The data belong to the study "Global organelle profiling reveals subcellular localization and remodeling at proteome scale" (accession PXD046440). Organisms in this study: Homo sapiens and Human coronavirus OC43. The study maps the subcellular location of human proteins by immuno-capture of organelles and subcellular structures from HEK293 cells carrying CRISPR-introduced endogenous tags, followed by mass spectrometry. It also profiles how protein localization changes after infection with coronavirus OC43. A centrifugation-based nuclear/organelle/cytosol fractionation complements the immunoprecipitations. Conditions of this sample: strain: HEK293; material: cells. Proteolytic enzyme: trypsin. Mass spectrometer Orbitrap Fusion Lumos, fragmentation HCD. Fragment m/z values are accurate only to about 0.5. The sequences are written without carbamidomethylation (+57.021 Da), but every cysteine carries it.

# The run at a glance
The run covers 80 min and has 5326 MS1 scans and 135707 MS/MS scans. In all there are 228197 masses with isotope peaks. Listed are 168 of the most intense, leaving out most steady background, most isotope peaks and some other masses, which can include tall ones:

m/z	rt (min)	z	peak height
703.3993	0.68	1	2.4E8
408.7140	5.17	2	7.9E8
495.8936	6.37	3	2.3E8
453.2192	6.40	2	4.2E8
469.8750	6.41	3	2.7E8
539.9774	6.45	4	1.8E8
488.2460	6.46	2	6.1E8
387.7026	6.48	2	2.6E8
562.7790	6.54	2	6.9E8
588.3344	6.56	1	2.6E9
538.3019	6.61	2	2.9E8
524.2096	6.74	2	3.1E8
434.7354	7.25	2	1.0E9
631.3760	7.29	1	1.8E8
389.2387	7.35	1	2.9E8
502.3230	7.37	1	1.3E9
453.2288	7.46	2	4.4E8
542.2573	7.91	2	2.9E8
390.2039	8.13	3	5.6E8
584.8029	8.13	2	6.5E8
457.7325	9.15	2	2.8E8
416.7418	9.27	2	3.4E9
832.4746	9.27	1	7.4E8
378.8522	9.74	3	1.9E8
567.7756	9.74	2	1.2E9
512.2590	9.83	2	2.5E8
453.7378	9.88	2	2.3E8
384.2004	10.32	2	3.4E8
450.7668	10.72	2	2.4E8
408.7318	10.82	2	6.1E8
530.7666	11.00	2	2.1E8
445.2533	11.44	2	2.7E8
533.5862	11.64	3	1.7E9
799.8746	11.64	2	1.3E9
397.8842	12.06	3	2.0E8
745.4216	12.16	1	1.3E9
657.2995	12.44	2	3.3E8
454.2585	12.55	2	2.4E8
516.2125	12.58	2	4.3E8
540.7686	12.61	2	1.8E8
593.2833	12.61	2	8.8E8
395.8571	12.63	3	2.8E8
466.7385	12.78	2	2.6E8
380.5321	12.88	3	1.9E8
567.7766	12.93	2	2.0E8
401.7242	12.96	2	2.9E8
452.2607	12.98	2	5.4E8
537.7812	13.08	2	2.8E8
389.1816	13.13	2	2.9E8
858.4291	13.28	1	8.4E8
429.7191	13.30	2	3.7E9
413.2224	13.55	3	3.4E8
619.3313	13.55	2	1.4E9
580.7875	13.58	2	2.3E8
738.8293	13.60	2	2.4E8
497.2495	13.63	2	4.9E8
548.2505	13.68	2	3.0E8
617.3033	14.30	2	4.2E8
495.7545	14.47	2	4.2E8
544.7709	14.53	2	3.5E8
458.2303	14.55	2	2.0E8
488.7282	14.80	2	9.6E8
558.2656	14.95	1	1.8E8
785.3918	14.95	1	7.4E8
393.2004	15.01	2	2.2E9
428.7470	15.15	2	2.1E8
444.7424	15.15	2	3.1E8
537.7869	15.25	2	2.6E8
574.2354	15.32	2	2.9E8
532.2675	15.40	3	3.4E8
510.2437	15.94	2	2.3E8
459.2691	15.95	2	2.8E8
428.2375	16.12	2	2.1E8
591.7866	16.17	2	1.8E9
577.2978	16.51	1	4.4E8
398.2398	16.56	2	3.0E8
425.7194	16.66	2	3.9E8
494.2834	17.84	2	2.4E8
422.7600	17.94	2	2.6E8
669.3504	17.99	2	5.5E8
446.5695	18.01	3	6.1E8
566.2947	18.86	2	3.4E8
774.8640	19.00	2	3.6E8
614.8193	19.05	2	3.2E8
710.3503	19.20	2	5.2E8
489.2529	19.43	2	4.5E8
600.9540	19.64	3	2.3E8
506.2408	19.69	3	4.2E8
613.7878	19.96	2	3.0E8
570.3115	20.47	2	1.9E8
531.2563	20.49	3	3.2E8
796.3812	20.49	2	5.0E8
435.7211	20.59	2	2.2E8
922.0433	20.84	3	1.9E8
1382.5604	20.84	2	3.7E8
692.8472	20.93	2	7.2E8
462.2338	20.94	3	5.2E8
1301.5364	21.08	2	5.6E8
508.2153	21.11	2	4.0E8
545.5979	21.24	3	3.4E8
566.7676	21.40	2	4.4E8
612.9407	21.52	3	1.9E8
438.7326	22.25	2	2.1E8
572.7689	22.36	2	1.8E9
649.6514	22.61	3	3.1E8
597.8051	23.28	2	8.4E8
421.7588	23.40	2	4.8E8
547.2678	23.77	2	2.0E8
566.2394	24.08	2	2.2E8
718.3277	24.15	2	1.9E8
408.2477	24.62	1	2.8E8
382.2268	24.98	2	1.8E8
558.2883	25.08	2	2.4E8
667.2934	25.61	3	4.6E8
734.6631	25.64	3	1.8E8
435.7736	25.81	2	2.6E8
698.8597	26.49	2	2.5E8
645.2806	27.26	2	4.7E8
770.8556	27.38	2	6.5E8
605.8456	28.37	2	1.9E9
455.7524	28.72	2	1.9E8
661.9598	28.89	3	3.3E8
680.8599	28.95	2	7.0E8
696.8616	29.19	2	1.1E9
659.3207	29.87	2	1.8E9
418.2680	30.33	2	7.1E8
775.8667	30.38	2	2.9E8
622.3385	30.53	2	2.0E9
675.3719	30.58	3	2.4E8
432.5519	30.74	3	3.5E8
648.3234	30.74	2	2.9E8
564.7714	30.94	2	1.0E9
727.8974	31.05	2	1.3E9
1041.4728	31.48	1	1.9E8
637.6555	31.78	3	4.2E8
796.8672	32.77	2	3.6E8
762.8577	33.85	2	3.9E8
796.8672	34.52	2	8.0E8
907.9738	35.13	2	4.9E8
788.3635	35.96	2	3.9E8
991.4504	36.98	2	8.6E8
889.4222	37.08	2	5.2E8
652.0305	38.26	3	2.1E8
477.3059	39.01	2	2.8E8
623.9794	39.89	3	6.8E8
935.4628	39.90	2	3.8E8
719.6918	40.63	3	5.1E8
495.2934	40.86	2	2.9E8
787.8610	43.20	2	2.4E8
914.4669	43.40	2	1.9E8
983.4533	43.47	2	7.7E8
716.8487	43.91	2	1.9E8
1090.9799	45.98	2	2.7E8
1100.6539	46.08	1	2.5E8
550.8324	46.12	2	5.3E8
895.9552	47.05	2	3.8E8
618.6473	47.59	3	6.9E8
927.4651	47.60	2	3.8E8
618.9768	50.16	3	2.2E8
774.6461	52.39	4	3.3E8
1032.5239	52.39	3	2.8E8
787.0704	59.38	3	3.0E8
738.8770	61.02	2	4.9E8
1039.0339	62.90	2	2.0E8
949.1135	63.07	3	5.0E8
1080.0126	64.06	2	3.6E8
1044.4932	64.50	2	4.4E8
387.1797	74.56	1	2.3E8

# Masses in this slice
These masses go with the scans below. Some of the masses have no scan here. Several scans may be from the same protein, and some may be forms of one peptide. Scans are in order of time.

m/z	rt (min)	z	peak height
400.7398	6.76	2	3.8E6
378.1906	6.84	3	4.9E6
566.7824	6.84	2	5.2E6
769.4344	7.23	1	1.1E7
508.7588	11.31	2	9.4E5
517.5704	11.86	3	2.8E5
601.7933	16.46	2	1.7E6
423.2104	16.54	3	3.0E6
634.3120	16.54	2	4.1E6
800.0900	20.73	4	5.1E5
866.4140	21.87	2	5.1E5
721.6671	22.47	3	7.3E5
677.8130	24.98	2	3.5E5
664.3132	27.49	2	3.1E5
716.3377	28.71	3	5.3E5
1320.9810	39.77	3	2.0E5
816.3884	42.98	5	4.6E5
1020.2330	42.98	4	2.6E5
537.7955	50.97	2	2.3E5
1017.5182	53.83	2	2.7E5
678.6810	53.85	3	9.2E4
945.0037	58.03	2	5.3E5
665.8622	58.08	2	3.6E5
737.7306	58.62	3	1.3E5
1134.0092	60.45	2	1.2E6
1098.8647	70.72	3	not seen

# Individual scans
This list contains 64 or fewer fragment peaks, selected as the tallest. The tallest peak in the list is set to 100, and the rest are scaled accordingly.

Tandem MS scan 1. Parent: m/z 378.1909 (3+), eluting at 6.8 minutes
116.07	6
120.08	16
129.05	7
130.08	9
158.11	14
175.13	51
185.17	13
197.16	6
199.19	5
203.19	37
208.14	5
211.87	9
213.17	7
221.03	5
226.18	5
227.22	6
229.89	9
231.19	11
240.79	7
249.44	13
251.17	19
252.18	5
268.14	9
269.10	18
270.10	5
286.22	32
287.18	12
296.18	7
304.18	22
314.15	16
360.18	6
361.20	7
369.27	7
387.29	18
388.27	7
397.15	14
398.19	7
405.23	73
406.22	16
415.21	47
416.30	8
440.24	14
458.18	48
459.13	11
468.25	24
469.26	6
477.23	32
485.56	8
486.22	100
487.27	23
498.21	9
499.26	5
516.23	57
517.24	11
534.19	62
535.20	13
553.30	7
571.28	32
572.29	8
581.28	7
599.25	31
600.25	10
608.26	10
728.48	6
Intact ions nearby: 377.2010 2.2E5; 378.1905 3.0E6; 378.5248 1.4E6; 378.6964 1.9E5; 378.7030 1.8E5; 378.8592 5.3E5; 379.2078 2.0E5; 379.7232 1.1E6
Peptide: EREALETER (0.99)
Fragment ions:
116.07	6	?
120.08	16	?
129.05	7	?
130.08	9	?
158.11	14	y1-NH3
175.13	51	y1
185.17	13	?
197.16	6	?
199.19	5	?
203.19	37	y3^2
208.14	5	b3^2
211.87	9	?
213.17	7	?
221.03	5	?
226.18	5	?
227.22	6	?
229.89	9	?
231.19	11	?
240.79	7	?
249.44	13	?
251.17	19	?
252.18	5	?
268.14	9	?
269.10	18	b2-NH3
270.10	5	?
286.22	32	b2
287.18	12	?
296.18	7	?
304.18	22	y2
314.15	16	?
360.18	6	?
361.20	7	?
369.27	7	?
387.29	18	a3 or y3-H2O
388.27	7	?
397.15	14	b3-H2O
398.19	7	?
405.23	73	y3
406.22	16	y3 M+1
415.21	47	b3 or b7^2
416.30	8	?
440.24	14	?
458.18	48	?
459.13	11	?
468.25	24	b4-H2O
469.26	6	?
477.23	32	?
485.56	8	?
486.22	100	b4
487.27	23	b4 M+1
498.21	9	?
499.26	5	?
516.23	57	?
517.24	11	?
534.19	62	y4
535.20	13	y4 M+1
553.30	7	?
571.28	32	?
572.29	8	?
581.28	7	b5-H2O
599.25	31	b5
600.25	10	b5 M+1
608.26	10	?
728.48	6	b6

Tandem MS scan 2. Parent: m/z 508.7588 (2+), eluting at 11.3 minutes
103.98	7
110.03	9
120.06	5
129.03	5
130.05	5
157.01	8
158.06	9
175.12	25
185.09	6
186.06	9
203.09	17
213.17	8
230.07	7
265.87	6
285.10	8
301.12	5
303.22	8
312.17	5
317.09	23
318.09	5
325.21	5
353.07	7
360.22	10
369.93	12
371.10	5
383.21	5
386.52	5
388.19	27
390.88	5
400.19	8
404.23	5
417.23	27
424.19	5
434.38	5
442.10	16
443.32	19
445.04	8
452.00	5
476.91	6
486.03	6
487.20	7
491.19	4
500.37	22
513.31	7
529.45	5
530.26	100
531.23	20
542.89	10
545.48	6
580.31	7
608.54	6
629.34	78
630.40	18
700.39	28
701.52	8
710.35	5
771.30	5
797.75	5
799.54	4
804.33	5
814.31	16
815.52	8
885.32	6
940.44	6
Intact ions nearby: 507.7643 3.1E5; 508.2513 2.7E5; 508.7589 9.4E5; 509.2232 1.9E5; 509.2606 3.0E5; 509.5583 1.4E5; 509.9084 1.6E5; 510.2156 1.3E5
Peptide: SDNAVLNQR (0.99)
Fragment ions:
103.98	7	?
110.03	9	?
120.06	5	?
129.03	5	?
130.05	5	?
157.01	8	y1-H2O
158.06	9	y1-NH3
175.12	25	y1
185.09	6	b2-H2O
186.06	9	b2-NH3
203.09	17	b2
213.17	8	?
230.07	7	?
265.87	6	?
285.10	8	y2-H2O
301.12	5	?
303.22	8	y2
312.17	5	?
317.09	23	b3
318.09	5	?
325.21	5	?
353.07	7	?
360.22	10	?
369.93	12	?
371.10	5	?
383.21	5	?
386.52	5	?
388.19	27	b4
390.88	5	?
400.19	8	y3-NH3
404.23	5	?
417.23	27	y3
424.19	5	?
434.38	5	?
442.10	16	?
443.32	19	?
445.04	8	?
452.00	5	?
476.91	6	?
486.03	6	?
487.20	7	b5
491.19	4	?
500.37	22	?
513.31	7	y4-NH3
529.45	5	?
530.26	100	y4
531.23	20	y4 M+1
542.89	10	?
545.48	6	?
580.31	7	?
608.54	6	?
629.34	78	y5
630.40	18	y5 M+1
700.39	28	y6
701.52	8	y6 M+1
710.35	5	?
771.30	5	?
797.75	5	?
799.54	4	?
804.33	5	?
814.31	16	y7 or a8
815.52	8	?
885.32	6	?
940.44	6	?

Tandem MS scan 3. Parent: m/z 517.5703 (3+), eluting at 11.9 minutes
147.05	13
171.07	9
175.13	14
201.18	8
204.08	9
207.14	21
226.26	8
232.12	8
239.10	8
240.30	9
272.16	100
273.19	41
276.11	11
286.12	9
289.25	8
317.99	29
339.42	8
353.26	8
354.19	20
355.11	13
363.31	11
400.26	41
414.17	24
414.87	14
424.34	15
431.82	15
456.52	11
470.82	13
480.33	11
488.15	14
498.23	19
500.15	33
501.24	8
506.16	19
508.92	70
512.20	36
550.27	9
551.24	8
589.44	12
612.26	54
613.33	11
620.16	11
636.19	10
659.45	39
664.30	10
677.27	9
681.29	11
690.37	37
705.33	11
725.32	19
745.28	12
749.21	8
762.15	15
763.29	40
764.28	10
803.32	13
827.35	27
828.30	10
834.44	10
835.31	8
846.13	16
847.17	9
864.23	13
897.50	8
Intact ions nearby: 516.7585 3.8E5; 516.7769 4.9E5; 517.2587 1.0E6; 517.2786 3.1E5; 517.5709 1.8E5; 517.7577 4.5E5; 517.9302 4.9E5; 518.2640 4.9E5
Peptide: RHWPGAPEDQDDK (0.90)
Fragment ions:
147.05	13	y1
171.07	9	?
175.13	14	?
201.18	8	?
204.08	9	?
207.14	21	?
226.26	8	?
232.12	8	?
239.10	8	?
240.30	9	?
272.16	100	?
273.19	41	?
276.11	11	b2-H2O
286.12	9	?
289.25	8	b4^2
317.99	29	?
339.42	8	?
353.26	8	b6^2
354.19	20	?
355.11	13	?
363.31	11	?
400.26	41	?
414.17	24	?
414.87	14	?
424.34	15	?
431.82	15	?
456.52	11	?
470.82	13	?
480.33	11	b3
488.15	14	y9^2 or y4-NH3
498.23	19	?
500.15	33	?
501.24	8	?
506.16	19	?
508.92	70	?
512.20	36	?
550.27	9	?
551.24	8	?
589.44	12	?
612.26	54	?
613.33	11	?
620.16	11	y5
636.19	10	?
659.45	39	?
664.30	10	?
677.27	9	?
681.29	11	?
690.37	37	?
705.33	11	b6
725.32	19	?
745.28	12	?
749.21	8	y6
762.15	15	?
763.29	40	?
764.28	10	?
803.32	13	?
827.35	27	?
828.30	10	?
834.44	10	?
835.31	8	?
846.13	16	?
847.17	9	?
864.23	13	?
897.50	8	?

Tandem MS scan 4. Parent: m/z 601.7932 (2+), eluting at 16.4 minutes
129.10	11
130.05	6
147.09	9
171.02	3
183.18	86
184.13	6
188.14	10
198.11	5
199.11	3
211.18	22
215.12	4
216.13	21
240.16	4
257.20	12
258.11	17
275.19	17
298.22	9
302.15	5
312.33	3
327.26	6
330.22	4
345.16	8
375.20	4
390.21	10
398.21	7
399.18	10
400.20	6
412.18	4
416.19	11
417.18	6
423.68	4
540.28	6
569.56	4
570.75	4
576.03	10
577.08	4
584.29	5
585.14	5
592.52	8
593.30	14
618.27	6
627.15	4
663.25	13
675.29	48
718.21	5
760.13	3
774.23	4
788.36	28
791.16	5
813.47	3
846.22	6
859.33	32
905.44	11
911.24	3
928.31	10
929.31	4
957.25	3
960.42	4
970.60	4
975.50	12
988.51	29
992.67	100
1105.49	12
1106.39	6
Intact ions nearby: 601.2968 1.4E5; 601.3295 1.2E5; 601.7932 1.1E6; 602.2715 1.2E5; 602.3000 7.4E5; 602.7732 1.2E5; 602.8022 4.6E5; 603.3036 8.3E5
Peptide: PISNQSWDQK (0.99)
Fragment ions:
129.10	11	y1-H2O
130.05	6	?
147.09	9	y1
171.02	3	?
183.18	86	a2
184.13	6	?
188.14	10	?
198.11	5	?
199.11	3	?
211.18	22	b2
215.12	4	?
216.13	21	?
240.16	4	?
257.20	12	y2-H2O
258.11	17	y2-NH3
275.19	17	y2
298.22	9	b3
302.15	5	?
312.33	3	?
327.26	6	?
330.22	4	?
345.16	8	?
375.20	4	?
390.21	10	y3
398.21	7	?
399.18	10	?
400.20	6	?
412.18	4	b4
416.19	11	?
417.18	6	?
423.68	4	?
540.28	6	b5
569.56	4	?
570.75	4	?
576.03	10	?
577.08	4	?
584.29	5	?
585.14	5	?
592.52	8	?
593.30	14	?
618.27	6	?
627.15	4	?
663.25	13	y5
675.29	48	?
718.21	5	?
760.13	3	?
774.23	4	?
788.36	28	?
791.16	5	?
813.47	3	b7
846.22	6	?
859.33	32	?
905.44	11	y7
911.24	3	?
928.31	10	b8
929.31	4	b8 M+1
957.25	3	?
960.42	4	?
970.60	4	?
975.50	12	y8-NH3
988.51	29	?
992.67	100	y8
1105.49	12	y9
1106.39	6	y9 M+1

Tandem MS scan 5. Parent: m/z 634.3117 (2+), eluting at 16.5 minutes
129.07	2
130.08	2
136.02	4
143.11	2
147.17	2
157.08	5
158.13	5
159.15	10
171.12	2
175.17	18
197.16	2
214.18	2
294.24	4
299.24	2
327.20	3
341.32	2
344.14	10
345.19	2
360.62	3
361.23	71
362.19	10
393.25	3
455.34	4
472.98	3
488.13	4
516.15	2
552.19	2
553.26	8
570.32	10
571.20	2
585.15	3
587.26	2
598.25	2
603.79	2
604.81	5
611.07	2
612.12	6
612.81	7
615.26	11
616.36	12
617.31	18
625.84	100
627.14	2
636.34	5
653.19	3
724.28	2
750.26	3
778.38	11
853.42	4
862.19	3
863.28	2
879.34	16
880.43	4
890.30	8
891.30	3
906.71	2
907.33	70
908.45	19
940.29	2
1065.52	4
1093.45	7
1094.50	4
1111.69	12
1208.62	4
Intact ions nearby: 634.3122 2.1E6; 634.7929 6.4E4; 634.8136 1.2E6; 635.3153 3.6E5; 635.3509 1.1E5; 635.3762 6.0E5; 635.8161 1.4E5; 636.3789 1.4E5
Peptide: RGNSTVYEWR (0.99)
Fragment ions:
129.07	2	?
130.08	2	?
136.02	4	imm. Y
143.11	2	?
147.17	2	?
157.08	5	y1-H2O
158.13	5	?
159.15	10	imm. W
171.12	2	?
175.17	18	y1
197.16	2	?
214.18	2	?
294.24	4	?
299.24	2	?
327.20	3	?
341.32	2	?
344.14	10	y2-NH3
345.19	2	?
360.62	3	?
361.23	71	y2
362.19	10	y2 M+1
393.25	3	?
455.34	4	?
472.98	3	?
488.13	4	?
516.15	2	?
552.19	2	?
553.26	8	?
570.32	10	?
571.20	2	?
585.15	3	?
587.26	2	?
598.25	2	?
603.79	2	?
604.81	5	?
611.07	2	?
612.12	6	?
612.81	7	?
615.26	11	b6
616.36	12	?
617.31	18	?
625.84	100	?
627.14	2	?
636.34	5	y4-NH3
653.19	3	y4
724.28	2	?
750.26	3	?
778.38	11	b7
853.42	4	y6
862.19	3	?
863.28	2	?
879.34	16	a8
880.43	4	?
890.30	8	b8-NH3
891.30	3	b8-NH3 M+1
906.71	2	?
907.33	70	b8
908.45	19	b8 M+1
940.29	2	?
1065.52	4	a9
1093.45	7	?
1094.50	4	?
1111.69	12	y9
1208.62	4	?

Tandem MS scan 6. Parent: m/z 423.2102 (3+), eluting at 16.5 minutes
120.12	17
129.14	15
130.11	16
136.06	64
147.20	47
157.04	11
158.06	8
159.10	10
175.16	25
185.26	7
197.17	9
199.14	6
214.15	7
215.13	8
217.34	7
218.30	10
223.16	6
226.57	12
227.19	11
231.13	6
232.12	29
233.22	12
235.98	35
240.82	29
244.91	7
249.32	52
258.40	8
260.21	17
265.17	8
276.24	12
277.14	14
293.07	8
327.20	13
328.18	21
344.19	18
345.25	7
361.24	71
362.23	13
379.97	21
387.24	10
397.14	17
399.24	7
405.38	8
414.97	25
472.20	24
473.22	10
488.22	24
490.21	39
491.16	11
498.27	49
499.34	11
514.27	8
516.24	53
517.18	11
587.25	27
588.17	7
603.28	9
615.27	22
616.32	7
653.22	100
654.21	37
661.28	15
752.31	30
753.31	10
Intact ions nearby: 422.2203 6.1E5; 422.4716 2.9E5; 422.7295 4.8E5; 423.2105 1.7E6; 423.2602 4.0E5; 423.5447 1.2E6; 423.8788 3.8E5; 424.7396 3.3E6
The same neutral mass as scan 5, at another charge and at about the same time. Shared peaks include that scan's b6, y1, y2 and y4.
Peptide: RGNSTVYEWR (0.99)
Fragment ions:
120.12	17	?
129.14	15	a1
130.11	16	?
136.06	64	imm. Y
147.20	47	?
157.04	11	y1-H2O
158.06	8	?
159.10	10	imm. W
175.16	25	y1
185.26	7	?
197.17	9	?
199.14	6	?
214.15	7	b2
215.13	8	?
217.34	7	?
218.30	10	?
223.16	6	?
226.57	12	?
227.19	11	?
231.13	6	?
232.12	29	?
233.22	12	?
235.98	35	?
240.82	29	?
244.91	7	?
249.32	52	?
258.40	8	?
260.21	17	?
265.17	8	?
276.24	12	?
277.14	14	?
293.07	8	?
327.20	13	y4^2
328.18	21	b3
344.19	18	y2-NH3
345.25	7	?
361.24	71	y2
362.23	13	y2 M+1
379.97	21	?
387.24	10	?
397.14	17	b4-H2O
399.24	7	?
405.38	8	?
414.97	25	?
472.20	24	y3-H2O
473.22	10	?
488.22	24	?
490.21	39	y3
491.16	11	y3 M+1
498.27	49	?
499.34	11	?
514.27	8	?
516.24	53	b5
517.18	11	b5 M+1
587.25	27	?
588.17	7	?
603.28	9	?
615.27	22	b6
616.32	7	b6 M+1
653.22	100	y4
654.21	37	y4 M+1
661.28	15	?
752.31	30	y5
753.31	10	y5 M+1

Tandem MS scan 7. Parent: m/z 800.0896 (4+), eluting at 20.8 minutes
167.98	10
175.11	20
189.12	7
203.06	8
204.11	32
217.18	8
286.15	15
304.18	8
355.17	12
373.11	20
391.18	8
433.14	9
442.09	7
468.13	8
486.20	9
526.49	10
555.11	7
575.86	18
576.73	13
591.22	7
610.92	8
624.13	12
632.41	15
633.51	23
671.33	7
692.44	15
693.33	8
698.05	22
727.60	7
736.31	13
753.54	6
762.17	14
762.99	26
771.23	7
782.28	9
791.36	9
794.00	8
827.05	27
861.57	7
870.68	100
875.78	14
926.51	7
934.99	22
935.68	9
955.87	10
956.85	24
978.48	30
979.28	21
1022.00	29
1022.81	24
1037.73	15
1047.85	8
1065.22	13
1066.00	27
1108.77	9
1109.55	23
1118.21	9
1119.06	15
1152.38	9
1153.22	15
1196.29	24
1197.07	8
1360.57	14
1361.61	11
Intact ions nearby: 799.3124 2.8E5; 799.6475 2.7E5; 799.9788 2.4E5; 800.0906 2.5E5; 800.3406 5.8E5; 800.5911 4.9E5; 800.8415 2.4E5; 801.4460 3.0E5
Peptide: DSTSLSSESSSSSSESEEEDVGEYRPHHR (0.99)
Fragment ions:
167.98	10	?
175.11	20	y1
189.12	7	?
203.06	8	b2
204.11	32	?
217.18	8	?
286.15	15	b3-H2O
304.18	8	b3
355.17	12	?
373.11	20	b4-H2O
391.18	8	b4
433.14	9	?
442.09	7	?
468.13	8	?
486.20	9	b5-H2O
526.49	10	y8^2
555.11	7	?
575.86	18	y9^2
576.73	13	?
591.22	7	b6
610.92	8	?
624.13	12	?
632.41	15	?
633.51	23	y10^2
671.33	7	?
692.44	15	?
693.33	8	?
698.05	22	y11^2
727.60	7	?
736.31	13	?
753.54	6	?
762.17	14	?
762.99	26	?
771.23	7	?
782.28	9	?
791.36	9	?
794.00	8	?
827.05	27	y13^2
861.57	7	y14-H2O^2
870.68	100	y14^2
875.78	14	?
926.51	7	?
934.99	22	y15^2
935.68	9	?
955.87	10	?
956.85	24	?
978.48	30	y16^2
979.28	21	?
1022.00	29	y17^2
1022.81	24	?
1037.73	15	?
1047.85	8	?
1065.22	13	?
1066.00	27	?
1108.77	9	?
1109.55	23	?
1118.21	9	?
1119.06	15	?
1152.38	9	y20^2
1153.22	15	?
1196.29	24	y21^2
1197.07	8	?
1360.57	14	?
1361.61	11	?

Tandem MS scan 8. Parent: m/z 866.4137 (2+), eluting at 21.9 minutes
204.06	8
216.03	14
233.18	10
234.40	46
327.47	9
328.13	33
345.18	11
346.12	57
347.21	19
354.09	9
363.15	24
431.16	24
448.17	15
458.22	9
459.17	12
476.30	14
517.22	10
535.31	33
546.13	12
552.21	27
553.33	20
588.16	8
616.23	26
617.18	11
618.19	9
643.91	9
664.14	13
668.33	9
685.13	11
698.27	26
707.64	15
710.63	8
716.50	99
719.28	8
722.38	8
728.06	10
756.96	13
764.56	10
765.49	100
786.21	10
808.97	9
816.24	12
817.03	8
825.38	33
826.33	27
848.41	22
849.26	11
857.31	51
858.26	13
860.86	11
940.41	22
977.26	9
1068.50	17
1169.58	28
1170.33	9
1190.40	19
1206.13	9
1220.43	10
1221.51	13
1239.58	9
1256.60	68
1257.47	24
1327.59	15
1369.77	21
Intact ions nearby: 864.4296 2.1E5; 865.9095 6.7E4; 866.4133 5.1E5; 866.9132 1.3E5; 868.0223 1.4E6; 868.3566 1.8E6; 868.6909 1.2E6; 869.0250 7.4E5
Peptide: QSM(+15.99)ISTQNQYSTLSK (0.99)
Fragment ions:
204.06	8	?
216.03	14	b2
233.18	10	?
234.40	46	?
327.47	9	?
328.13	33	?
345.18	11	b3-H2O
346.12	57	b3-NH3
347.21	19	y3
354.09	9	?
363.15	24	b3
431.16	24	?
448.17	15	a4 or y4
458.22	9	b4-H2O
459.17	12	b4-NH3
476.30	14	b4
517.22	10	?
535.31	33	y5
546.13	12	b5-NH3
552.21	27	?
553.33	20	?
588.16	8	?
616.23	26	?
617.18	11	?
618.19	9	?
643.91	9	?
664.14	13	?
668.33	9	?
685.13	11	?
698.27	26	y6
707.64	15	?
710.63	8	?
716.50	99	?
719.28	8	?
722.38	8	?
728.06	10	?
756.96	13	?
764.56	10	?
765.49	100	?
786.21	10	?
808.97	9	?
816.24	12	?
817.03	8	?
825.38	33	?
826.33	27	?
848.41	22	?
849.26	11	?
857.31	51	prec-H2O^2
858.26	13	?
860.86	11	?
940.41	22	y8
977.26	9	?
1068.50	17	y9
1169.58	28	y10
1170.33	9	?
1190.40	19	?
1206.13	9	?
1220.43	10	?
1221.51	13	?
1239.58	9	y11-NH3
1256.60	68	y11
1257.47	24	y11 M+1
1327.59	15	?
1369.77	21	y12

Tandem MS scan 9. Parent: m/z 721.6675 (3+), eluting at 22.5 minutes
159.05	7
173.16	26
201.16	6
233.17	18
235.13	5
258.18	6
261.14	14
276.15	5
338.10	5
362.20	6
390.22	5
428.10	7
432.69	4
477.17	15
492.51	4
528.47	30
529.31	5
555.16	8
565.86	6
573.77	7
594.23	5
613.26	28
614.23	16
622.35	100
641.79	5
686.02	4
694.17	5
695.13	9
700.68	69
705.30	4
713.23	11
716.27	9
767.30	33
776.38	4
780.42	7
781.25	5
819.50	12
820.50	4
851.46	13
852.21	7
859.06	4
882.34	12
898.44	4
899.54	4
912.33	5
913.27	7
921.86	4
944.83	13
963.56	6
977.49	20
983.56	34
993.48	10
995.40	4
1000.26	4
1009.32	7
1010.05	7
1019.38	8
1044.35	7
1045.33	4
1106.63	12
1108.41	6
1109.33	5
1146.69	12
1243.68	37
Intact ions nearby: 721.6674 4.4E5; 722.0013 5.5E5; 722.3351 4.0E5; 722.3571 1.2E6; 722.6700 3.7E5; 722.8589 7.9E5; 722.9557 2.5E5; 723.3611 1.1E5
Peptide: RNFM(+15.99)ESTPEPRPNEWEK (0.98)
Fragment ions:
159.05	7	imm. W
173.16	26	?
201.16	6	?
233.17	18	?
235.13	5	?
258.18	6	y2-H2O
261.14	14	?
276.15	5	y2
338.10	5	?
362.20	6	?
390.22	5	a3
428.10	7	?
432.69	4	?
477.17	15	?
492.51	4	?
528.47	30	y8^2
529.31	5	?
555.16	8	?
565.86	6	?
573.77	7	?
594.23	5	?
613.26	28	?
614.23	16	?
622.35	100	?
641.79	5	?
686.02	4	?
694.17	5	b5
695.13	9	?
700.68	69	?
705.30	4	y5
713.23	11	?
716.27	9	?
767.30	33	?
776.38	4	?
780.42	7	?
781.25	5	?
819.50	12	?
820.50	4	?
851.46	13	b14^2
852.21	7	?
859.06	4	?
882.34	12	b7
898.44	4	?
899.54	4	?
912.33	5	?
913.27	7	?
921.86	4	?
944.83	13	b15^2
963.56	6	?
977.49	20	?
983.56	34	?
993.48	10	?
995.40	4	?
1000.26	4	?
1009.32	7	?
1010.05	7	?
1019.38	8	?
1044.35	7	?
1045.33	4	?
1106.63	12	?
1108.41	6	b9
1109.33	5	b9 M+1
1146.69	12	?
1243.68	37	?

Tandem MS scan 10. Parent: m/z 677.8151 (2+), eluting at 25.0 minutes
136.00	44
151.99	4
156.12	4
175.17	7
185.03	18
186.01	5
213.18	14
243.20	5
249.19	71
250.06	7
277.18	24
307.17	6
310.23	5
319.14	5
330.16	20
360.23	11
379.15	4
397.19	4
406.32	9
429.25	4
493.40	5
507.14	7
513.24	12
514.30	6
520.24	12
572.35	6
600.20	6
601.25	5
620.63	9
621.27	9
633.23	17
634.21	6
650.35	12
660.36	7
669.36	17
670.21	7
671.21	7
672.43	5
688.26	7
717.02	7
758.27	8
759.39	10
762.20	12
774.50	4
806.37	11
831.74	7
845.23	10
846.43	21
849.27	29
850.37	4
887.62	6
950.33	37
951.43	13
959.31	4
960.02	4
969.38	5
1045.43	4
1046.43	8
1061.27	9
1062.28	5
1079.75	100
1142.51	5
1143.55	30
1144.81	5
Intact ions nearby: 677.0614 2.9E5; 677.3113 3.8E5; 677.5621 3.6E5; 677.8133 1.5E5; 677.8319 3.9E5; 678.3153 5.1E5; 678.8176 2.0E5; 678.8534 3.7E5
Peptide: not identified

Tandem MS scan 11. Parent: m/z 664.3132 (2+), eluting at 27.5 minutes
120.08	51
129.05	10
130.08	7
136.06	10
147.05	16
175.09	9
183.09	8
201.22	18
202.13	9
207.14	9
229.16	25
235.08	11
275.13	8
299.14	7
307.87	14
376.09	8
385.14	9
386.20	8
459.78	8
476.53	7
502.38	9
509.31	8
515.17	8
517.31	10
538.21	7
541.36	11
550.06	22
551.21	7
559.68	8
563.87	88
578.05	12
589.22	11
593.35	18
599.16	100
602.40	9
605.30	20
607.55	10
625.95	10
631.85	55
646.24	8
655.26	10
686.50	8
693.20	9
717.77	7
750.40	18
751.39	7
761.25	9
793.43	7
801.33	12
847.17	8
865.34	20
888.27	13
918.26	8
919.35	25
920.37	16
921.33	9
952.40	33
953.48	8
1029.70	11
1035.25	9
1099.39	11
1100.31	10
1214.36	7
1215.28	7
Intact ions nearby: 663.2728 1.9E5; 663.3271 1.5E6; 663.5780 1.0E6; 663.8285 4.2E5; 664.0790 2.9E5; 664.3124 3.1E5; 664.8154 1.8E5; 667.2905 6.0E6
Peptide: LDFSDTM(+15.99)VQQK (0.99)
Fragment ions:
120.08	51	imm. F
129.05	10	y1-H2O
130.08	7	?
136.06	10	?
147.05	16	y1
175.09	9	?
183.09	8	?
201.22	18	a2
202.13	9	?
207.14	9	?
229.16	25	b2
235.08	11	?
275.13	8	y2
299.14	7	?
307.87	14	?
376.09	8	b3
385.14	9	y3-H2O
386.20	8	?
459.78	8	?
476.53	7	y8^2
502.38	9	y4
509.31	8	?
515.17	8	?
517.31	10	?
538.21	7	?
541.36	11	?
550.06	22	?
551.21	7	?
559.68	8	?
563.87	88	?
578.05	12	b5
589.22	11	?
593.35	18	?
599.16	100	?
602.40	9	?
605.30	20	?
607.55	10	?
625.95	10	?
631.85	55	?
646.24	8	?
655.26	10	prec-H2O^2
686.50	8	?
693.20	9	?
717.77	7	?
750.40	18	y6
751.39	7	y6 M+1
761.25	9	?
793.43	7	?
801.33	12	?
847.17	8	?
865.34	20	y7
888.27	13	?
918.26	8	?
919.35	25	?
920.37	16	?
921.33	9	?
952.40	33	y8
953.48	8	y8 M+1
1029.70	11	?
1035.25	9	b9-H2O
1099.39	11	y9
1100.31	10	y9 M+1
1214.36	7	y10
1215.28	7	?

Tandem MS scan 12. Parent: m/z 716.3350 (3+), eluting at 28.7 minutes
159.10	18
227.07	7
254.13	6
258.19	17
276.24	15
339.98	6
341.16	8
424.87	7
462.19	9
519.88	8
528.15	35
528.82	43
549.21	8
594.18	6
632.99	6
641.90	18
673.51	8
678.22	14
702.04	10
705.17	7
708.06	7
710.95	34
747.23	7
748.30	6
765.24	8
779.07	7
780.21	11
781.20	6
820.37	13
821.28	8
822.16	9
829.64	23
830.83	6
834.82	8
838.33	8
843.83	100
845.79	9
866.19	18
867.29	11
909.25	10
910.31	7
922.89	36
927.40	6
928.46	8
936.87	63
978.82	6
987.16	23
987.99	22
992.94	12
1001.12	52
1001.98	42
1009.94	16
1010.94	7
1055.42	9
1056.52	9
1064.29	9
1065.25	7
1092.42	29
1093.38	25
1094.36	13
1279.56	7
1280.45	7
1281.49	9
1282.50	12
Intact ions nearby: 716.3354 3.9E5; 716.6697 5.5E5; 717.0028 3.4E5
Compared with scan 9, this peptide measures about 16.00 Da lighter. Shared peaks include that scan's y2, y5 and y8^2. Moved by the same mass, divided by the ion's charge: scan 9's b5 to 678.22, b7 to 866.19, b9 to 1092.42, b14^2 to 843.83, b15^2 to 936.87.
Peptide: RNFMESTPEPRPNEWEK (0.99)
Fragment ions:
159.10	18	imm. W
227.07	7	?
254.13	6	b2-NH3
258.19	17	y2-H2O
276.24	15	y2
339.98	6	?
341.16	8	?
424.87	7	?
462.19	9	y3
519.88	8	?
528.15	35	y8^2
528.82	43	?
549.21	8	b4
594.18	6	?
632.99	6	?
641.90	18	?
673.51	8	b11^2
678.22	14	b5
702.04	10	?
705.17	7	y5
708.06	7	?
710.95	34	?
747.23	7	b6-H2O
748.30	6	?
765.24	8	b6
779.07	7	b13^2
780.21	11	?
781.20	6	?
820.37	13	?
821.28	8	?
822.16	9	?
829.64	23	?
830.83	6	?
834.82	8	?
838.33	8	a7
843.83	100	b14^2
845.79	9	?
866.19	18	b7
867.29	11	b7 M+1
909.25	10	?
910.31	7	?
922.89	36	?
927.40	6	b15-H2O^2
928.46	8	?
936.87	63	b15^2
978.82	6	?
987.16	23	?
987.99	22	?
992.94	12	?
1001.12	52	b16^2
1001.98	42	?
1009.94	16	?
1010.94	7	?
1055.42	9	y8
1056.52	9	?
1064.29	9	?
1065.25	7	?
1092.42	29	b9
1093.38	25	b9 M+1
1094.36	13	?
1279.56	7	?
1280.45	7	?
1281.49	9	y10
1282.50	12	?

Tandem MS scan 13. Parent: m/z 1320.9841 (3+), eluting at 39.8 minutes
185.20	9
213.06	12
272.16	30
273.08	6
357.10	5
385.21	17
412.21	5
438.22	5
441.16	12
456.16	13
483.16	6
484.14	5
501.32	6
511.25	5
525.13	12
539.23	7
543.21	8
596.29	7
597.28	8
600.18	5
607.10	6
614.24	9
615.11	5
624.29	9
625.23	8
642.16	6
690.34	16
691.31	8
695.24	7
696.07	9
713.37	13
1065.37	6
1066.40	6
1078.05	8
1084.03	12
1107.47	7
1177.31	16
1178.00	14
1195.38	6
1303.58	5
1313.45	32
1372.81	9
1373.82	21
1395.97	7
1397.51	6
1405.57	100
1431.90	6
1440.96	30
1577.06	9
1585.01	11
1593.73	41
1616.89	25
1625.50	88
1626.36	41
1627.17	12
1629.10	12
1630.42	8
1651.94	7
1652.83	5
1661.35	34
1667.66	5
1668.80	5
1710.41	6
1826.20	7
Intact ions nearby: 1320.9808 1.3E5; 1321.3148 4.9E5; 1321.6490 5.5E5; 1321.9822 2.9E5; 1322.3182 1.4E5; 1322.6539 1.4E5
Peptide: IVVGSSVAPGNTAPSPSSPTSPTSDATTSLEM(+15.99)NNPHAIPR (0.90)
Fragment ions:
185.20	9	a2 or b4^2
213.06	12	b2
272.16	30	y2
273.08	6	?
357.10	5	?
385.21	17	y3
412.21	5	?
438.22	5	?
441.16	12	?
456.16	13	y4 or b5
483.16	6	?
484.14	5	?
501.32	6	?
511.25	5	?
525.13	12	?
539.23	7	?
543.21	8	b6
596.29	7	?
597.28	8	?
600.18	5	?
607.10	6	?
614.24	9	a7
615.11	5	?
624.29	9	b7-H2O
625.23	8	?
642.16	6	?
690.34	16	y6
691.31	8	y6 M+1
695.24	7	?
696.07	9	?
713.37	13	b8
1065.37	6	y9
1066.40	6	?
1078.05	8	y20^2
1084.03	12	?
1107.47	7	y33^3
1177.31	16	y22^2
1178.00	14	?
1195.38	6	?
1303.58	5	y25-H2O^2
1313.45	32	?
1372.81	9	?
1373.82	21	?
1395.97	7	?
1397.51	6	?
1405.57	100	?
1431.90	6	?
1440.96	30	?
1577.06	9	?
1585.01	11	?
1593.73	41	?
1616.89	25	?
1625.50	88	?
1626.36	41	?
1627.17	12	?
1629.10	12	?
1630.42	8	?
1651.94	7	?
1652.83	5	?
1661.35	34	?
1667.66	5	y15
1668.80	5	y15 M+1
1710.41	6	?
1826.20	7	?

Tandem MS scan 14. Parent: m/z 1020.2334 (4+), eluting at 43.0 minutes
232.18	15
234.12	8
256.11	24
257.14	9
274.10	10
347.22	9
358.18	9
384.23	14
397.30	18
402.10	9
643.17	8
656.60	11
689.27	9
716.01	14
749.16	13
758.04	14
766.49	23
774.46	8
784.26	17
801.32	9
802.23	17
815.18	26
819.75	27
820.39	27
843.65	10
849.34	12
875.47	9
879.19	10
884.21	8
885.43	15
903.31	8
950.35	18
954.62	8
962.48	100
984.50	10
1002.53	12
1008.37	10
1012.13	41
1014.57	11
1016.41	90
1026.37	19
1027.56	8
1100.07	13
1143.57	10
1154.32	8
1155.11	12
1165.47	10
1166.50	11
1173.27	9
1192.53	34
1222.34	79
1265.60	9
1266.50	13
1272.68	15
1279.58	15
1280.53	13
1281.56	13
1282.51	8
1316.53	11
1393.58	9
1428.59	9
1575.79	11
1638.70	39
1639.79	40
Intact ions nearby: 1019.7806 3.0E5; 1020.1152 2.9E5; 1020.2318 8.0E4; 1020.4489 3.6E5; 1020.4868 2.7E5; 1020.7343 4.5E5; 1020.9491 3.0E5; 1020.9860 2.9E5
Peptide: QQTFPHYEASSATTSPFFKPPAQHLNGSAAFNGVDDGR (0.90)
Fragment ions:
232.18	15	y2
234.12	8	?
256.11	24	?
257.14	9	?
274.10	10	?
347.22	9	y3
358.18	9	b3
384.23	14	?
397.30	18	?
402.10	9	?
643.17	8	?
656.60	11	?
689.27	9	?
716.01	14	?
749.16	13	?
758.04	14	?
766.49	23	?
774.46	8	?
784.26	17	b21^3
801.32	9	?
802.23	17	?
815.18	26	?
819.75	27	?
820.39	27	?
843.65	10	?
849.34	12	?
875.47	9	?
879.19	10	y8
884.21	8	?
885.43	15	b7-NH3
903.31	8	?
950.35	18	y9
954.62	8	?
962.48	100	?
984.50	10	?
1002.53	12	?
1008.37	10	?
1012.13	41	?
1014.57	11	b18^2 or b8-NH3
1016.41	90	?
1026.37	19	y20^2
1027.56	8	?
1100.07	13	?
1143.57	10	?
1154.32	8	b32^3
1155.11	12	?
1165.47	10	y12
1166.50	11	?
1173.27	9	y22^2
1192.53	34	?
1222.34	79	?
1265.60	9	y24^2
1266.50	13	?
1272.68	15	?
1279.58	15	y13
1280.53	13	y13 M+1
1281.56	13	?
1282.51	8	?
1316.53	11	?
1393.58	9	?
1428.59	9	?
1575.79	11	?
1638.70	39	?
1639.79	40	?

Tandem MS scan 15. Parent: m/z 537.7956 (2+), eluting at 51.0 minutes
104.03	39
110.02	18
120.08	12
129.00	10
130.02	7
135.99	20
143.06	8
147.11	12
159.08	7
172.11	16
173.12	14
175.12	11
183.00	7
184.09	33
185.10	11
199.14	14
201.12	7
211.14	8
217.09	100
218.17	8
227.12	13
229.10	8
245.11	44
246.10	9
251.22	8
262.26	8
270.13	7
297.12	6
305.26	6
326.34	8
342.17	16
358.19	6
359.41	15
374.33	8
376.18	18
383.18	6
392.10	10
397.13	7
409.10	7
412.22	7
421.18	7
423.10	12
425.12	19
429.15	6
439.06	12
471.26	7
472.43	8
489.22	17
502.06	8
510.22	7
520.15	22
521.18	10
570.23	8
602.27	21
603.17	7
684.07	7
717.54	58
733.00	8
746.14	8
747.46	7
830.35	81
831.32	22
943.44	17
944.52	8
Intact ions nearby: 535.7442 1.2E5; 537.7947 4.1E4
Peptide: MLIDLLNDK (0.99)
Fragment ions:
104.03	39	?
110.02	18	?
120.08	12	?
129.00	10	y1-H2O
130.02	7	?
135.99	20	?
143.06	8	?
147.11	12	y1
159.08	7	?
172.11	16	?
173.12	14	?
175.12	11	?
183.00	7	?
184.09	33	?
185.10	11	?
199.14	14	?
201.12	7	?
211.14	8	?
217.09	100	a2
218.17	8	?
227.12	13	b2-H2O
229.10	8	?
245.11	44	b2
246.10	9	?
251.22	8	?
262.26	8	?
270.13	7	?
297.12	6	?
305.26	6	?
326.34	8	?
342.17	16	?
358.19	6	?
359.41	15	y6^2
374.33	8	?
376.18	18	y3
383.18	6	?
392.10	10	?
397.13	7	?
409.10	7	?
412.22	7	?
421.18	7	?
423.10	12	?
425.12	19	?
429.15	6	?
439.06	12	?
471.26	7	y4-H2O
472.43	8	y8^2
489.22	17	y4
502.06	8	?
510.22	7	?
520.15	22	?
521.18	10	?
570.23	8	?
602.27	21	y5
603.17	7	y5 M+1
684.07	7	?
717.54	58	y6
733.00	8	?
746.14	8	?
747.46	7	?
830.35	81	y7
831.32	22	y7 M+1
943.44	17	y8
944.52	8	y8 M+1

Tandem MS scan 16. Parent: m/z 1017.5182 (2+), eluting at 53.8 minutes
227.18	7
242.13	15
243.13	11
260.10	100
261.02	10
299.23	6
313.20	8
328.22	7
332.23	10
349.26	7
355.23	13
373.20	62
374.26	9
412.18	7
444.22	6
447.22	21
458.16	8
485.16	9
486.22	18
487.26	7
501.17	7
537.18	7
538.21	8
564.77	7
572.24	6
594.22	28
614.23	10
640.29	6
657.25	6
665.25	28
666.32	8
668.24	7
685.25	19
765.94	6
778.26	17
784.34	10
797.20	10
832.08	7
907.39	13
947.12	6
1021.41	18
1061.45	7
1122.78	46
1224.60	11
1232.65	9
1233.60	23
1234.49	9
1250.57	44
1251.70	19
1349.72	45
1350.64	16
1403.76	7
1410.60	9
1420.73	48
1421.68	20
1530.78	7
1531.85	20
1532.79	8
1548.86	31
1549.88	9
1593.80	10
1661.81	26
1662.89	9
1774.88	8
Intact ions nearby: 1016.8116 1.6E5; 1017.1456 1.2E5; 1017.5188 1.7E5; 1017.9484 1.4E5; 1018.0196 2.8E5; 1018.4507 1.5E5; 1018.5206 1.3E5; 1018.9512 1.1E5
Peptide: MQILQAVQTNELAFDNAK (0.99)
Fragment ions:
227.18	7	?
242.13	15	b2-H2O
243.13	11	?
260.10	100	b2
261.02	10	?
299.23	6	?
313.20	8	?
328.22	7	?
332.23	10	y3
349.26	7	?
355.23	13	b3-H2O
373.20	62	b3
374.26	9	b3 M+1
412.18	7	?
444.22	6	?
447.22	21	y4
458.16	8	a4
485.16	9	?
486.22	18	b4
487.26	7	b4 M+1
501.17	7	?
537.18	7	?
538.21	8	?
564.77	7	?
572.24	6	?
594.22	28	y5
614.23	10	b5
640.29	6	?
657.25	6	a6
665.25	28	y6
666.32	8	y6 M+1
668.24	7	b6-NH3
685.25	19	b6
765.94	6	y14-H2O^2
778.26	17	y7
784.34	10	b7
797.20	10	?
832.08	7	?
907.39	13	y8
947.12	6	?
1021.41	18	y9
1061.45	7	?
1122.78	46	?
1224.60	11	?
1232.65	9	y11-H2O
1233.60	23	y11-NH3
1234.49	9	y11-NH3 M+1
1250.57	44	y11
1251.70	19	y11 M+1
1349.72	45	y12
1350.64	16	y12 M+1
1403.76	7	y13-NH3
1410.60	9	?
1420.73	48	y13
1421.68	20	y13 M+1
1530.78	7	y14-H2O
1531.85	20	?
1532.79	8	?
1548.86	31	y14
1549.88	9	y14 M+1
1593.80	10	?
1661.81	26	y15
1662.89	9	y15 M+1
1774.88	8	y16

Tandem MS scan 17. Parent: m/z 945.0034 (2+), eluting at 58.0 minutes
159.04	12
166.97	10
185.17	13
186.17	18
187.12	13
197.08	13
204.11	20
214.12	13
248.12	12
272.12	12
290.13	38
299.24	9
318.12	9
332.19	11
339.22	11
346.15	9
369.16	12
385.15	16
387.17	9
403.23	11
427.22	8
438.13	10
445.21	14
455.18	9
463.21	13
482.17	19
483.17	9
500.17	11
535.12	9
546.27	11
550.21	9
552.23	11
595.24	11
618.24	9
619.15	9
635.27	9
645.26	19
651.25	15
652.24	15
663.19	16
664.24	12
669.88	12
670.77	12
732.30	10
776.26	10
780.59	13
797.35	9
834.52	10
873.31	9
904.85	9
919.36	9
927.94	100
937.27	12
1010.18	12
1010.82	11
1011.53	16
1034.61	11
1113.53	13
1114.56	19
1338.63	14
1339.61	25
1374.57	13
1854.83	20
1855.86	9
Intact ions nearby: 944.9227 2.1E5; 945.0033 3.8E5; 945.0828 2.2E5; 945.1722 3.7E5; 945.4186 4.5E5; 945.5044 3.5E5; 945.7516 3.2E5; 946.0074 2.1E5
Peptide: IYSVEALPVAAVNVQSTQ (0.90)
Fragment ions:
159.04	12	?
166.97	10	?
185.17	13	?
186.17	18	?
187.12	13	?
197.08	13	?
204.11	20	?
214.12	13	?
248.12	12	y2
272.12	12	?
290.13	38	?
299.24	9	?
318.12	9	y3-NH3
332.19	11	?
339.22	11	?
346.15	9	b3-H2O
369.16	12	?
385.15	16	?
387.17	9	?
403.23	11	?
427.22	8	?
438.13	10	?
445.21	14	b4-H2O
455.18	9	?
463.21	13	y4 or b4
482.17	19	?
483.17	9	?
500.17	11	?
535.12	9	?
546.27	11	?
550.21	9	?
552.23	11	?
595.24	11	?
618.24	9	?
619.15	9	?
635.27	9	a6
645.26	19	b6-H2O
651.25	15	?
652.24	15	?
663.19	16	b6
664.24	12	?
669.88	12	?
670.77	12	?
732.30	10	?
776.26	10	b7
780.59	13	?
797.35	9	?
834.52	10	?
873.31	9	b8
904.85	9	?
919.36	9	?
927.94	100	?
937.27	12	?
1010.18	12	?
1010.82	11	?
1011.53	16	?
1034.61	11	?
1113.53	13	y11
1114.56	19	b11
1338.63	14	?
1339.61	25	?
1374.57	13	?
1854.83	20	?
1855.86	9	?

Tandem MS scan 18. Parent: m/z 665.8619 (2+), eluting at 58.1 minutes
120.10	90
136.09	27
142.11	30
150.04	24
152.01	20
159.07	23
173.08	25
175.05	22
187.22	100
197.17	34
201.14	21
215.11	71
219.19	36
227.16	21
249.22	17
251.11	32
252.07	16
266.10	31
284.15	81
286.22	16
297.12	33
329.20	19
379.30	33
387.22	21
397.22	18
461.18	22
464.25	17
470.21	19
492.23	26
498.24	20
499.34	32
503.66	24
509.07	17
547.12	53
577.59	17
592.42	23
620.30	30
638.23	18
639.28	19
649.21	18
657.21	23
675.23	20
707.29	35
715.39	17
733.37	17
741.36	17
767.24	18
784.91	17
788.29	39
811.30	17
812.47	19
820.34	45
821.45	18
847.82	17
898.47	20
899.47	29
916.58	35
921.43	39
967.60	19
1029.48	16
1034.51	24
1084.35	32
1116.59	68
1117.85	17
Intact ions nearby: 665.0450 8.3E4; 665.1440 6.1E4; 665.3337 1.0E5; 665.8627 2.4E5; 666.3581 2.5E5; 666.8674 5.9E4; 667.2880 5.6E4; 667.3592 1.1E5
Peptide: LTSLQLQHLFM (0.99)
Fragment ions:
120.10	90	imm. F
136.09	27	?
142.11	30	?
150.04	24	y1
152.01	20	?
159.07	23	?
173.08	25	?
175.05	22	?
187.22	100	a2
197.17	34	b2-H2O
201.14	21	?
215.11	71	b2
219.19	36	?
227.16	21	?
249.22	17	?
251.11	32	?
252.07	16	?
266.10	31	?
284.15	81	b3-H2O
286.22	16	?
297.12	33	y2
329.20	19	?
379.30	33	?
387.22	21	a4
397.22	18	b4-H2O
461.18	22	?
464.25	17	?
470.21	19	?
492.23	26	?
498.24	20	?
499.34	32	?
503.66	24	?
509.07	17	?
547.12	53	y4
577.59	17	?
592.42	23	?
620.30	30	?
638.23	18	b6-H2O
639.28	19	b6-NH3
649.21	18	?
657.21	23	?
675.23	20	y5
707.29	35	?
715.39	17	?
733.37	17	?
741.36	17	?
767.24	18	?
784.91	17	?
788.29	39	y6
811.30	17	?
812.47	19	?
820.34	45	?
821.45	18	?
847.82	17	?
898.47	20	?
899.47	29	y7-NH3
916.58	35	y7
921.43	39	b8
967.60	19	?
1029.48	16	y8
1034.51	24	b9
1084.35	32	?
1116.59	68	y9
1117.85	17	?

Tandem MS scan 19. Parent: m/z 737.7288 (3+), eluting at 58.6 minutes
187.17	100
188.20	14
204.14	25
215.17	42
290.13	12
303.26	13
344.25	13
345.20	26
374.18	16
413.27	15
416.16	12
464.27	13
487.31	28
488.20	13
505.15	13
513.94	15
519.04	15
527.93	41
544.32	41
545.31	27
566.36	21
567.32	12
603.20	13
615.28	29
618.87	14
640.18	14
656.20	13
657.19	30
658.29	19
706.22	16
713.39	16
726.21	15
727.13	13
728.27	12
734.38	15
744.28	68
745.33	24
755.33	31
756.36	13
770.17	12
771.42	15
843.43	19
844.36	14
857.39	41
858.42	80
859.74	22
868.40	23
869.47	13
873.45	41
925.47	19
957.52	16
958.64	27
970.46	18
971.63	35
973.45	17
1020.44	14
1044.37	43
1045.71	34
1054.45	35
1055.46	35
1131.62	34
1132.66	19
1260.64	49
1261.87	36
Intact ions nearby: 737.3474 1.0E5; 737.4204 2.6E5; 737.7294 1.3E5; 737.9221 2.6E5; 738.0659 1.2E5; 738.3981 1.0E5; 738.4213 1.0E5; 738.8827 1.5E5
Peptide: QLREEVLGELSNVEQAAGLR (0.99)
Fragment ions:
187.17	100	?
188.20	14	?
204.14	25	?
215.17	42	?
290.13	12	?
303.26	13	?
344.25	13	?
345.20	26	y3
374.18	16	?
413.27	15	?
416.16	12	y4
464.27	13	?
487.31	28	y5
488.20	13	?
505.15	13	?
513.94	15	?
519.04	15	?
527.93	41	b9^2
544.32	41	?
545.31	27	?
566.36	21	?
567.32	12	?
603.20	13	?
615.28	29	y6
618.87	14	b11-H2O^2
640.18	14	?
656.20	13	b5
657.19	30	?
658.29	19	?
706.22	16	?
713.39	16	?
726.21	15	?
727.13	13	?
728.27	12	?
734.38	15	b13^2
744.28	68	y7
745.33	24	y7 M+1
755.33	31	b6
756.36	13	b6 M+1
770.17	12	?
771.42	15	?
843.43	19	y8
844.36	14	?
857.39	41	?
858.42	80	?
859.74	22	?
868.40	23	b7
869.47	13	b7 M+1
873.45	41	?
925.47	19	b8
957.52	16	y9
958.64	27	?
970.46	18	?
971.63	35	?
973.45	17	?
1020.44	14	?
1044.37	43	y10
1045.71	34	?
1054.45	35	b9
1055.46	35	?
1131.62	34	?
1132.66	19	?
1260.64	49	?
1261.87	36	?

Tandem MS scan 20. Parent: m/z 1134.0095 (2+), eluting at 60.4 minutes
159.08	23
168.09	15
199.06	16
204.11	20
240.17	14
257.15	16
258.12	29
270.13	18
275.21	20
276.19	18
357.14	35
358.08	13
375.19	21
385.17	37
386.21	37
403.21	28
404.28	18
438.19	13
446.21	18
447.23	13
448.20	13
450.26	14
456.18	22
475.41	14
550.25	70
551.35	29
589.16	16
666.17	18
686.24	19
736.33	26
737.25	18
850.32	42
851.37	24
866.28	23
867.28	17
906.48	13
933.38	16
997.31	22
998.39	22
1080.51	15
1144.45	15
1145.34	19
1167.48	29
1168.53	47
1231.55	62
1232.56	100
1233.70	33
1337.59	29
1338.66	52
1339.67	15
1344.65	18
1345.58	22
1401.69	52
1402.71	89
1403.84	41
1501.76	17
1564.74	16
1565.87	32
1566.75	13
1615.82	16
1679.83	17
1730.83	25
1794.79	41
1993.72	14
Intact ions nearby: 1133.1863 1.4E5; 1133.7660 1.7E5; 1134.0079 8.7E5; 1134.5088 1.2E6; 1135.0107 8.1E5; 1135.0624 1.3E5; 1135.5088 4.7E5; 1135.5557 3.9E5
Peptide: ASESVDNYGISFM(+15.99)NWFQQK (0.99)
Fragment ions:
159.08	23	?
168.09	15	?
199.06	16	?
204.11	20	?
240.17	14	?
257.15	16	y2-H2O
258.12	29	y2-NH3
270.13	18	b3-H2O
275.21	20	y2
276.19	18	?
357.14	35	b4-H2O
358.08	13	?
375.19	21	b4
385.17	37	y3-H2O
386.21	37	?
403.21	28	y3
404.28	18	?
438.19	13	?
446.21	18	a5
447.23	13	?
448.20	13	?
450.26	14	?
456.18	22	b5-H2O
475.41	14	?
550.25	70	y4
551.35	29	y4 M+1
589.16	16	b6
666.17	18	?
686.24	19	b7-NH3
736.33	26	y5
737.25	18	?
850.32	42	y6
851.37	24	y6 M+1
866.28	23	b8
867.28	17	?
906.48	13	?
933.38	16	?
997.31	22	y7
998.39	22	?
1080.51	15	?
1144.45	15	y8
1145.34	19	?
1167.48	29	?
1168.53	47	?
1231.55	62	y9
1232.56	100	?
1233.70	33	?
1337.59	29	?
1338.66	52	?
1339.67	15	?
1344.65	18	y10
1345.58	22	?
1401.69	52	y11
1402.71	89	?
1403.84	41	?
1501.76	17	?
1564.74	16	y12
1565.87	32	?
1566.75	13	?
1615.82	16	?
1679.83	17	?
1730.83	25	?
1794.79	41	?
1993.72	14	?

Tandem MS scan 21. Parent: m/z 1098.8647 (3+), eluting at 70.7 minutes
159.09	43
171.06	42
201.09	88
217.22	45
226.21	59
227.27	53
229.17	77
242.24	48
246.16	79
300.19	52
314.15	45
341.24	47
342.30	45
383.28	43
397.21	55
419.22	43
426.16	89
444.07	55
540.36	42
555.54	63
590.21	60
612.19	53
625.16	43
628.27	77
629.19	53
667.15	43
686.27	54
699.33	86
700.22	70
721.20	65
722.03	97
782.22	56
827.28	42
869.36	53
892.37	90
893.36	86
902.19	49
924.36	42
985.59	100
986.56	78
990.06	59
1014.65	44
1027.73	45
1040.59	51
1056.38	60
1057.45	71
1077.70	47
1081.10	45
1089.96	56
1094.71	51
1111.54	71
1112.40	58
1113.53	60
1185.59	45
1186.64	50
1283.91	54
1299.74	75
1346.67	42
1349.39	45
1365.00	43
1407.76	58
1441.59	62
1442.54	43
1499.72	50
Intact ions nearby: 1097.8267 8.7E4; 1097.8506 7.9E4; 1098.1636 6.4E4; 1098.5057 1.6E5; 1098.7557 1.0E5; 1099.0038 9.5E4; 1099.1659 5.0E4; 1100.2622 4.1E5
Peptide: DPGGDGIDWGDDAVALQITVLEAGTQ(+0.98)APEGVAR (0.45) or DPGGDGIDWGDDAVALQITVLEAGTQAPEGVAR at M+1 (0.05) or DPGGDGIDWGDDAVALQ(+0.98)ITVLEAGTQAPEGVAR (0.05)
Fragment ions, taking the likeliest candidate:
159.09	43	imm. W
171.06	42	?
201.09	88	?
217.22	45	?
226.21	59	?
227.27	53	?
229.17	77	?
242.24	48	a3
246.16	79	y2
300.19	52	?
314.15	45	?
341.24	47	?
342.30	45	?
383.28	43	?
397.21	55	?
419.22	43	?
426.16	89	?
444.07	55	?
540.36	42	?
555.54	63	?
590.21	60	?
612.19	53	b7
625.16	43	?
628.27	77	y6
629.19	53	?
667.15	43	?
686.27	54	?
699.33	86	y7
700.22	70	?
721.20	65	?
722.03	97	?
782.22	56	?
827.28	42	?
869.36	53	?
892.37	90	?
893.36	86	?
902.19	49	?
924.36	42	?
985.59	100	?
986.56	78	?
990.06	59	?
1014.65	44	?
1027.73	45	?
1040.59	51	?
1056.38	60	?
1057.45	71	y11
1077.70	47	?
1081.10	45	?
1089.96	56	?
1094.71	51	?
1111.54	71	?
1112.40	58	?
1113.53	60	?
1185.59	45	?
1186.64	50	y12
1283.91	54	?
1299.74	75	y13
1346.67	42	?
1349.39	45	?
1365.00	43	?
1407.76	58	?
1441.59	62	b15
1442.54	43	b15 M+1
1499.72	50	y15

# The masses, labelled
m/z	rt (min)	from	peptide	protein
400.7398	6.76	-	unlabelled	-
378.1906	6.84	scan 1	EREALETER	YARS2
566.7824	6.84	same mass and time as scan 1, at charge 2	EREALETER	YARS2
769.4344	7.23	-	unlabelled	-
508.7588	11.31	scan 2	SDNAVLNQR	CCDC125
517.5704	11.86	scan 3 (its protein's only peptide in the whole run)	RHWPGAPEDQDDK	SULF2 (rests on one peptide)
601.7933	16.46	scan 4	PISNQSWDQK	PKN2
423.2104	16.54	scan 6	RGNSTVYEWR	CDK5RAP3
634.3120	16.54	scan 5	RGNSTVYEWR	CDK5RAP3
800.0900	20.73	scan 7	DSTSLSSESSSSSSESEEEDVGEYRPHHR	EPB41L2
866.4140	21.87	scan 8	QSM(+15.99)ISTQNQYSTLSK	PKN2
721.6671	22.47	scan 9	RNFM(+15.99)ESTPEPRPNEWEK	EPB41L2
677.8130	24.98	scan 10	unlabelled	-
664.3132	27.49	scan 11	LDFSDTM(+15.99)VQQK	PKN2
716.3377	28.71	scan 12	RNFMESTPEPRPNEWEK	EPB41L2
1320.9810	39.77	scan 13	IVVGSSVAPGNTAPSPSSPTSPTSDATTSLEM(+15.99)NNPHAIPR	NUMB
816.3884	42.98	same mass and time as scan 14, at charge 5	QQTFPHYEASSATTSPFFKPPAQHLNGSAAFNGVDDGR	NUMB
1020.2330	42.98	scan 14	QQTFPHYEASSATTSPFFKPPAQHLNGSAAFNGVDDGR	NUMB
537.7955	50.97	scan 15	MLIDLLNDK	CCDC125
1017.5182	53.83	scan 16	MQILQAVQTNELAFDNAK	PKN2
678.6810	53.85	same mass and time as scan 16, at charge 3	MQILQAVQTNELAFDNAK	PKN2
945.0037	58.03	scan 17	IYSVEALPVAAVNVQSTQ	FASTKD2
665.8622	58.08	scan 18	LTSLQLQHLFM	CDK5RAP3
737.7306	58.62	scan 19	QLREEVLGELSNVEQAAGLR	TWNK
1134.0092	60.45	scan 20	ASESVDNYGISFM(+15.99)NWFQQK	-
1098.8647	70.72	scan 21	DPGGDGIDWGDDAVALQITVLEAGTQ(+0.98)APEGVAR (only a guess)	CDK5RAP3, if the peptide is right

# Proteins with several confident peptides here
- Scans 2 and 15: 2 peptides of Coiled-coil domain-containing protein 125 (CCDC125, Q86Z20). These scans cover residues 230-238 and 406-414 of its 511 residues.
- Scans 4, 8, 11 and 16: 4 peptides of Serine/threonine-protein kinase N2 (PKN2, Q16513). These scans cover residues 34-44, 192-209, 309-323 and 411-420 of its 984 residues.
- Scans 5, 6 and 18: 2 peptides of CDK5 regulatory subunit-associated protein 3 (CDK5RAP3, Q96JB5). These scans cover residues 233-242 and 412-422 of its 506 residues. Scan 21 may belong here too.
- Scans 7, 9 and 12: 2 peptides of Band 4.1-like protein 2 (EPB41L2, O43491). These scans cover residues 653-669 and 733-761 of its 1005 residues.
- Scans 13 and 14: 2 peptides of Protein numb homolog (NUMB, P49757). These scans cover residues 224-263 and 559-596 of its 651 residues.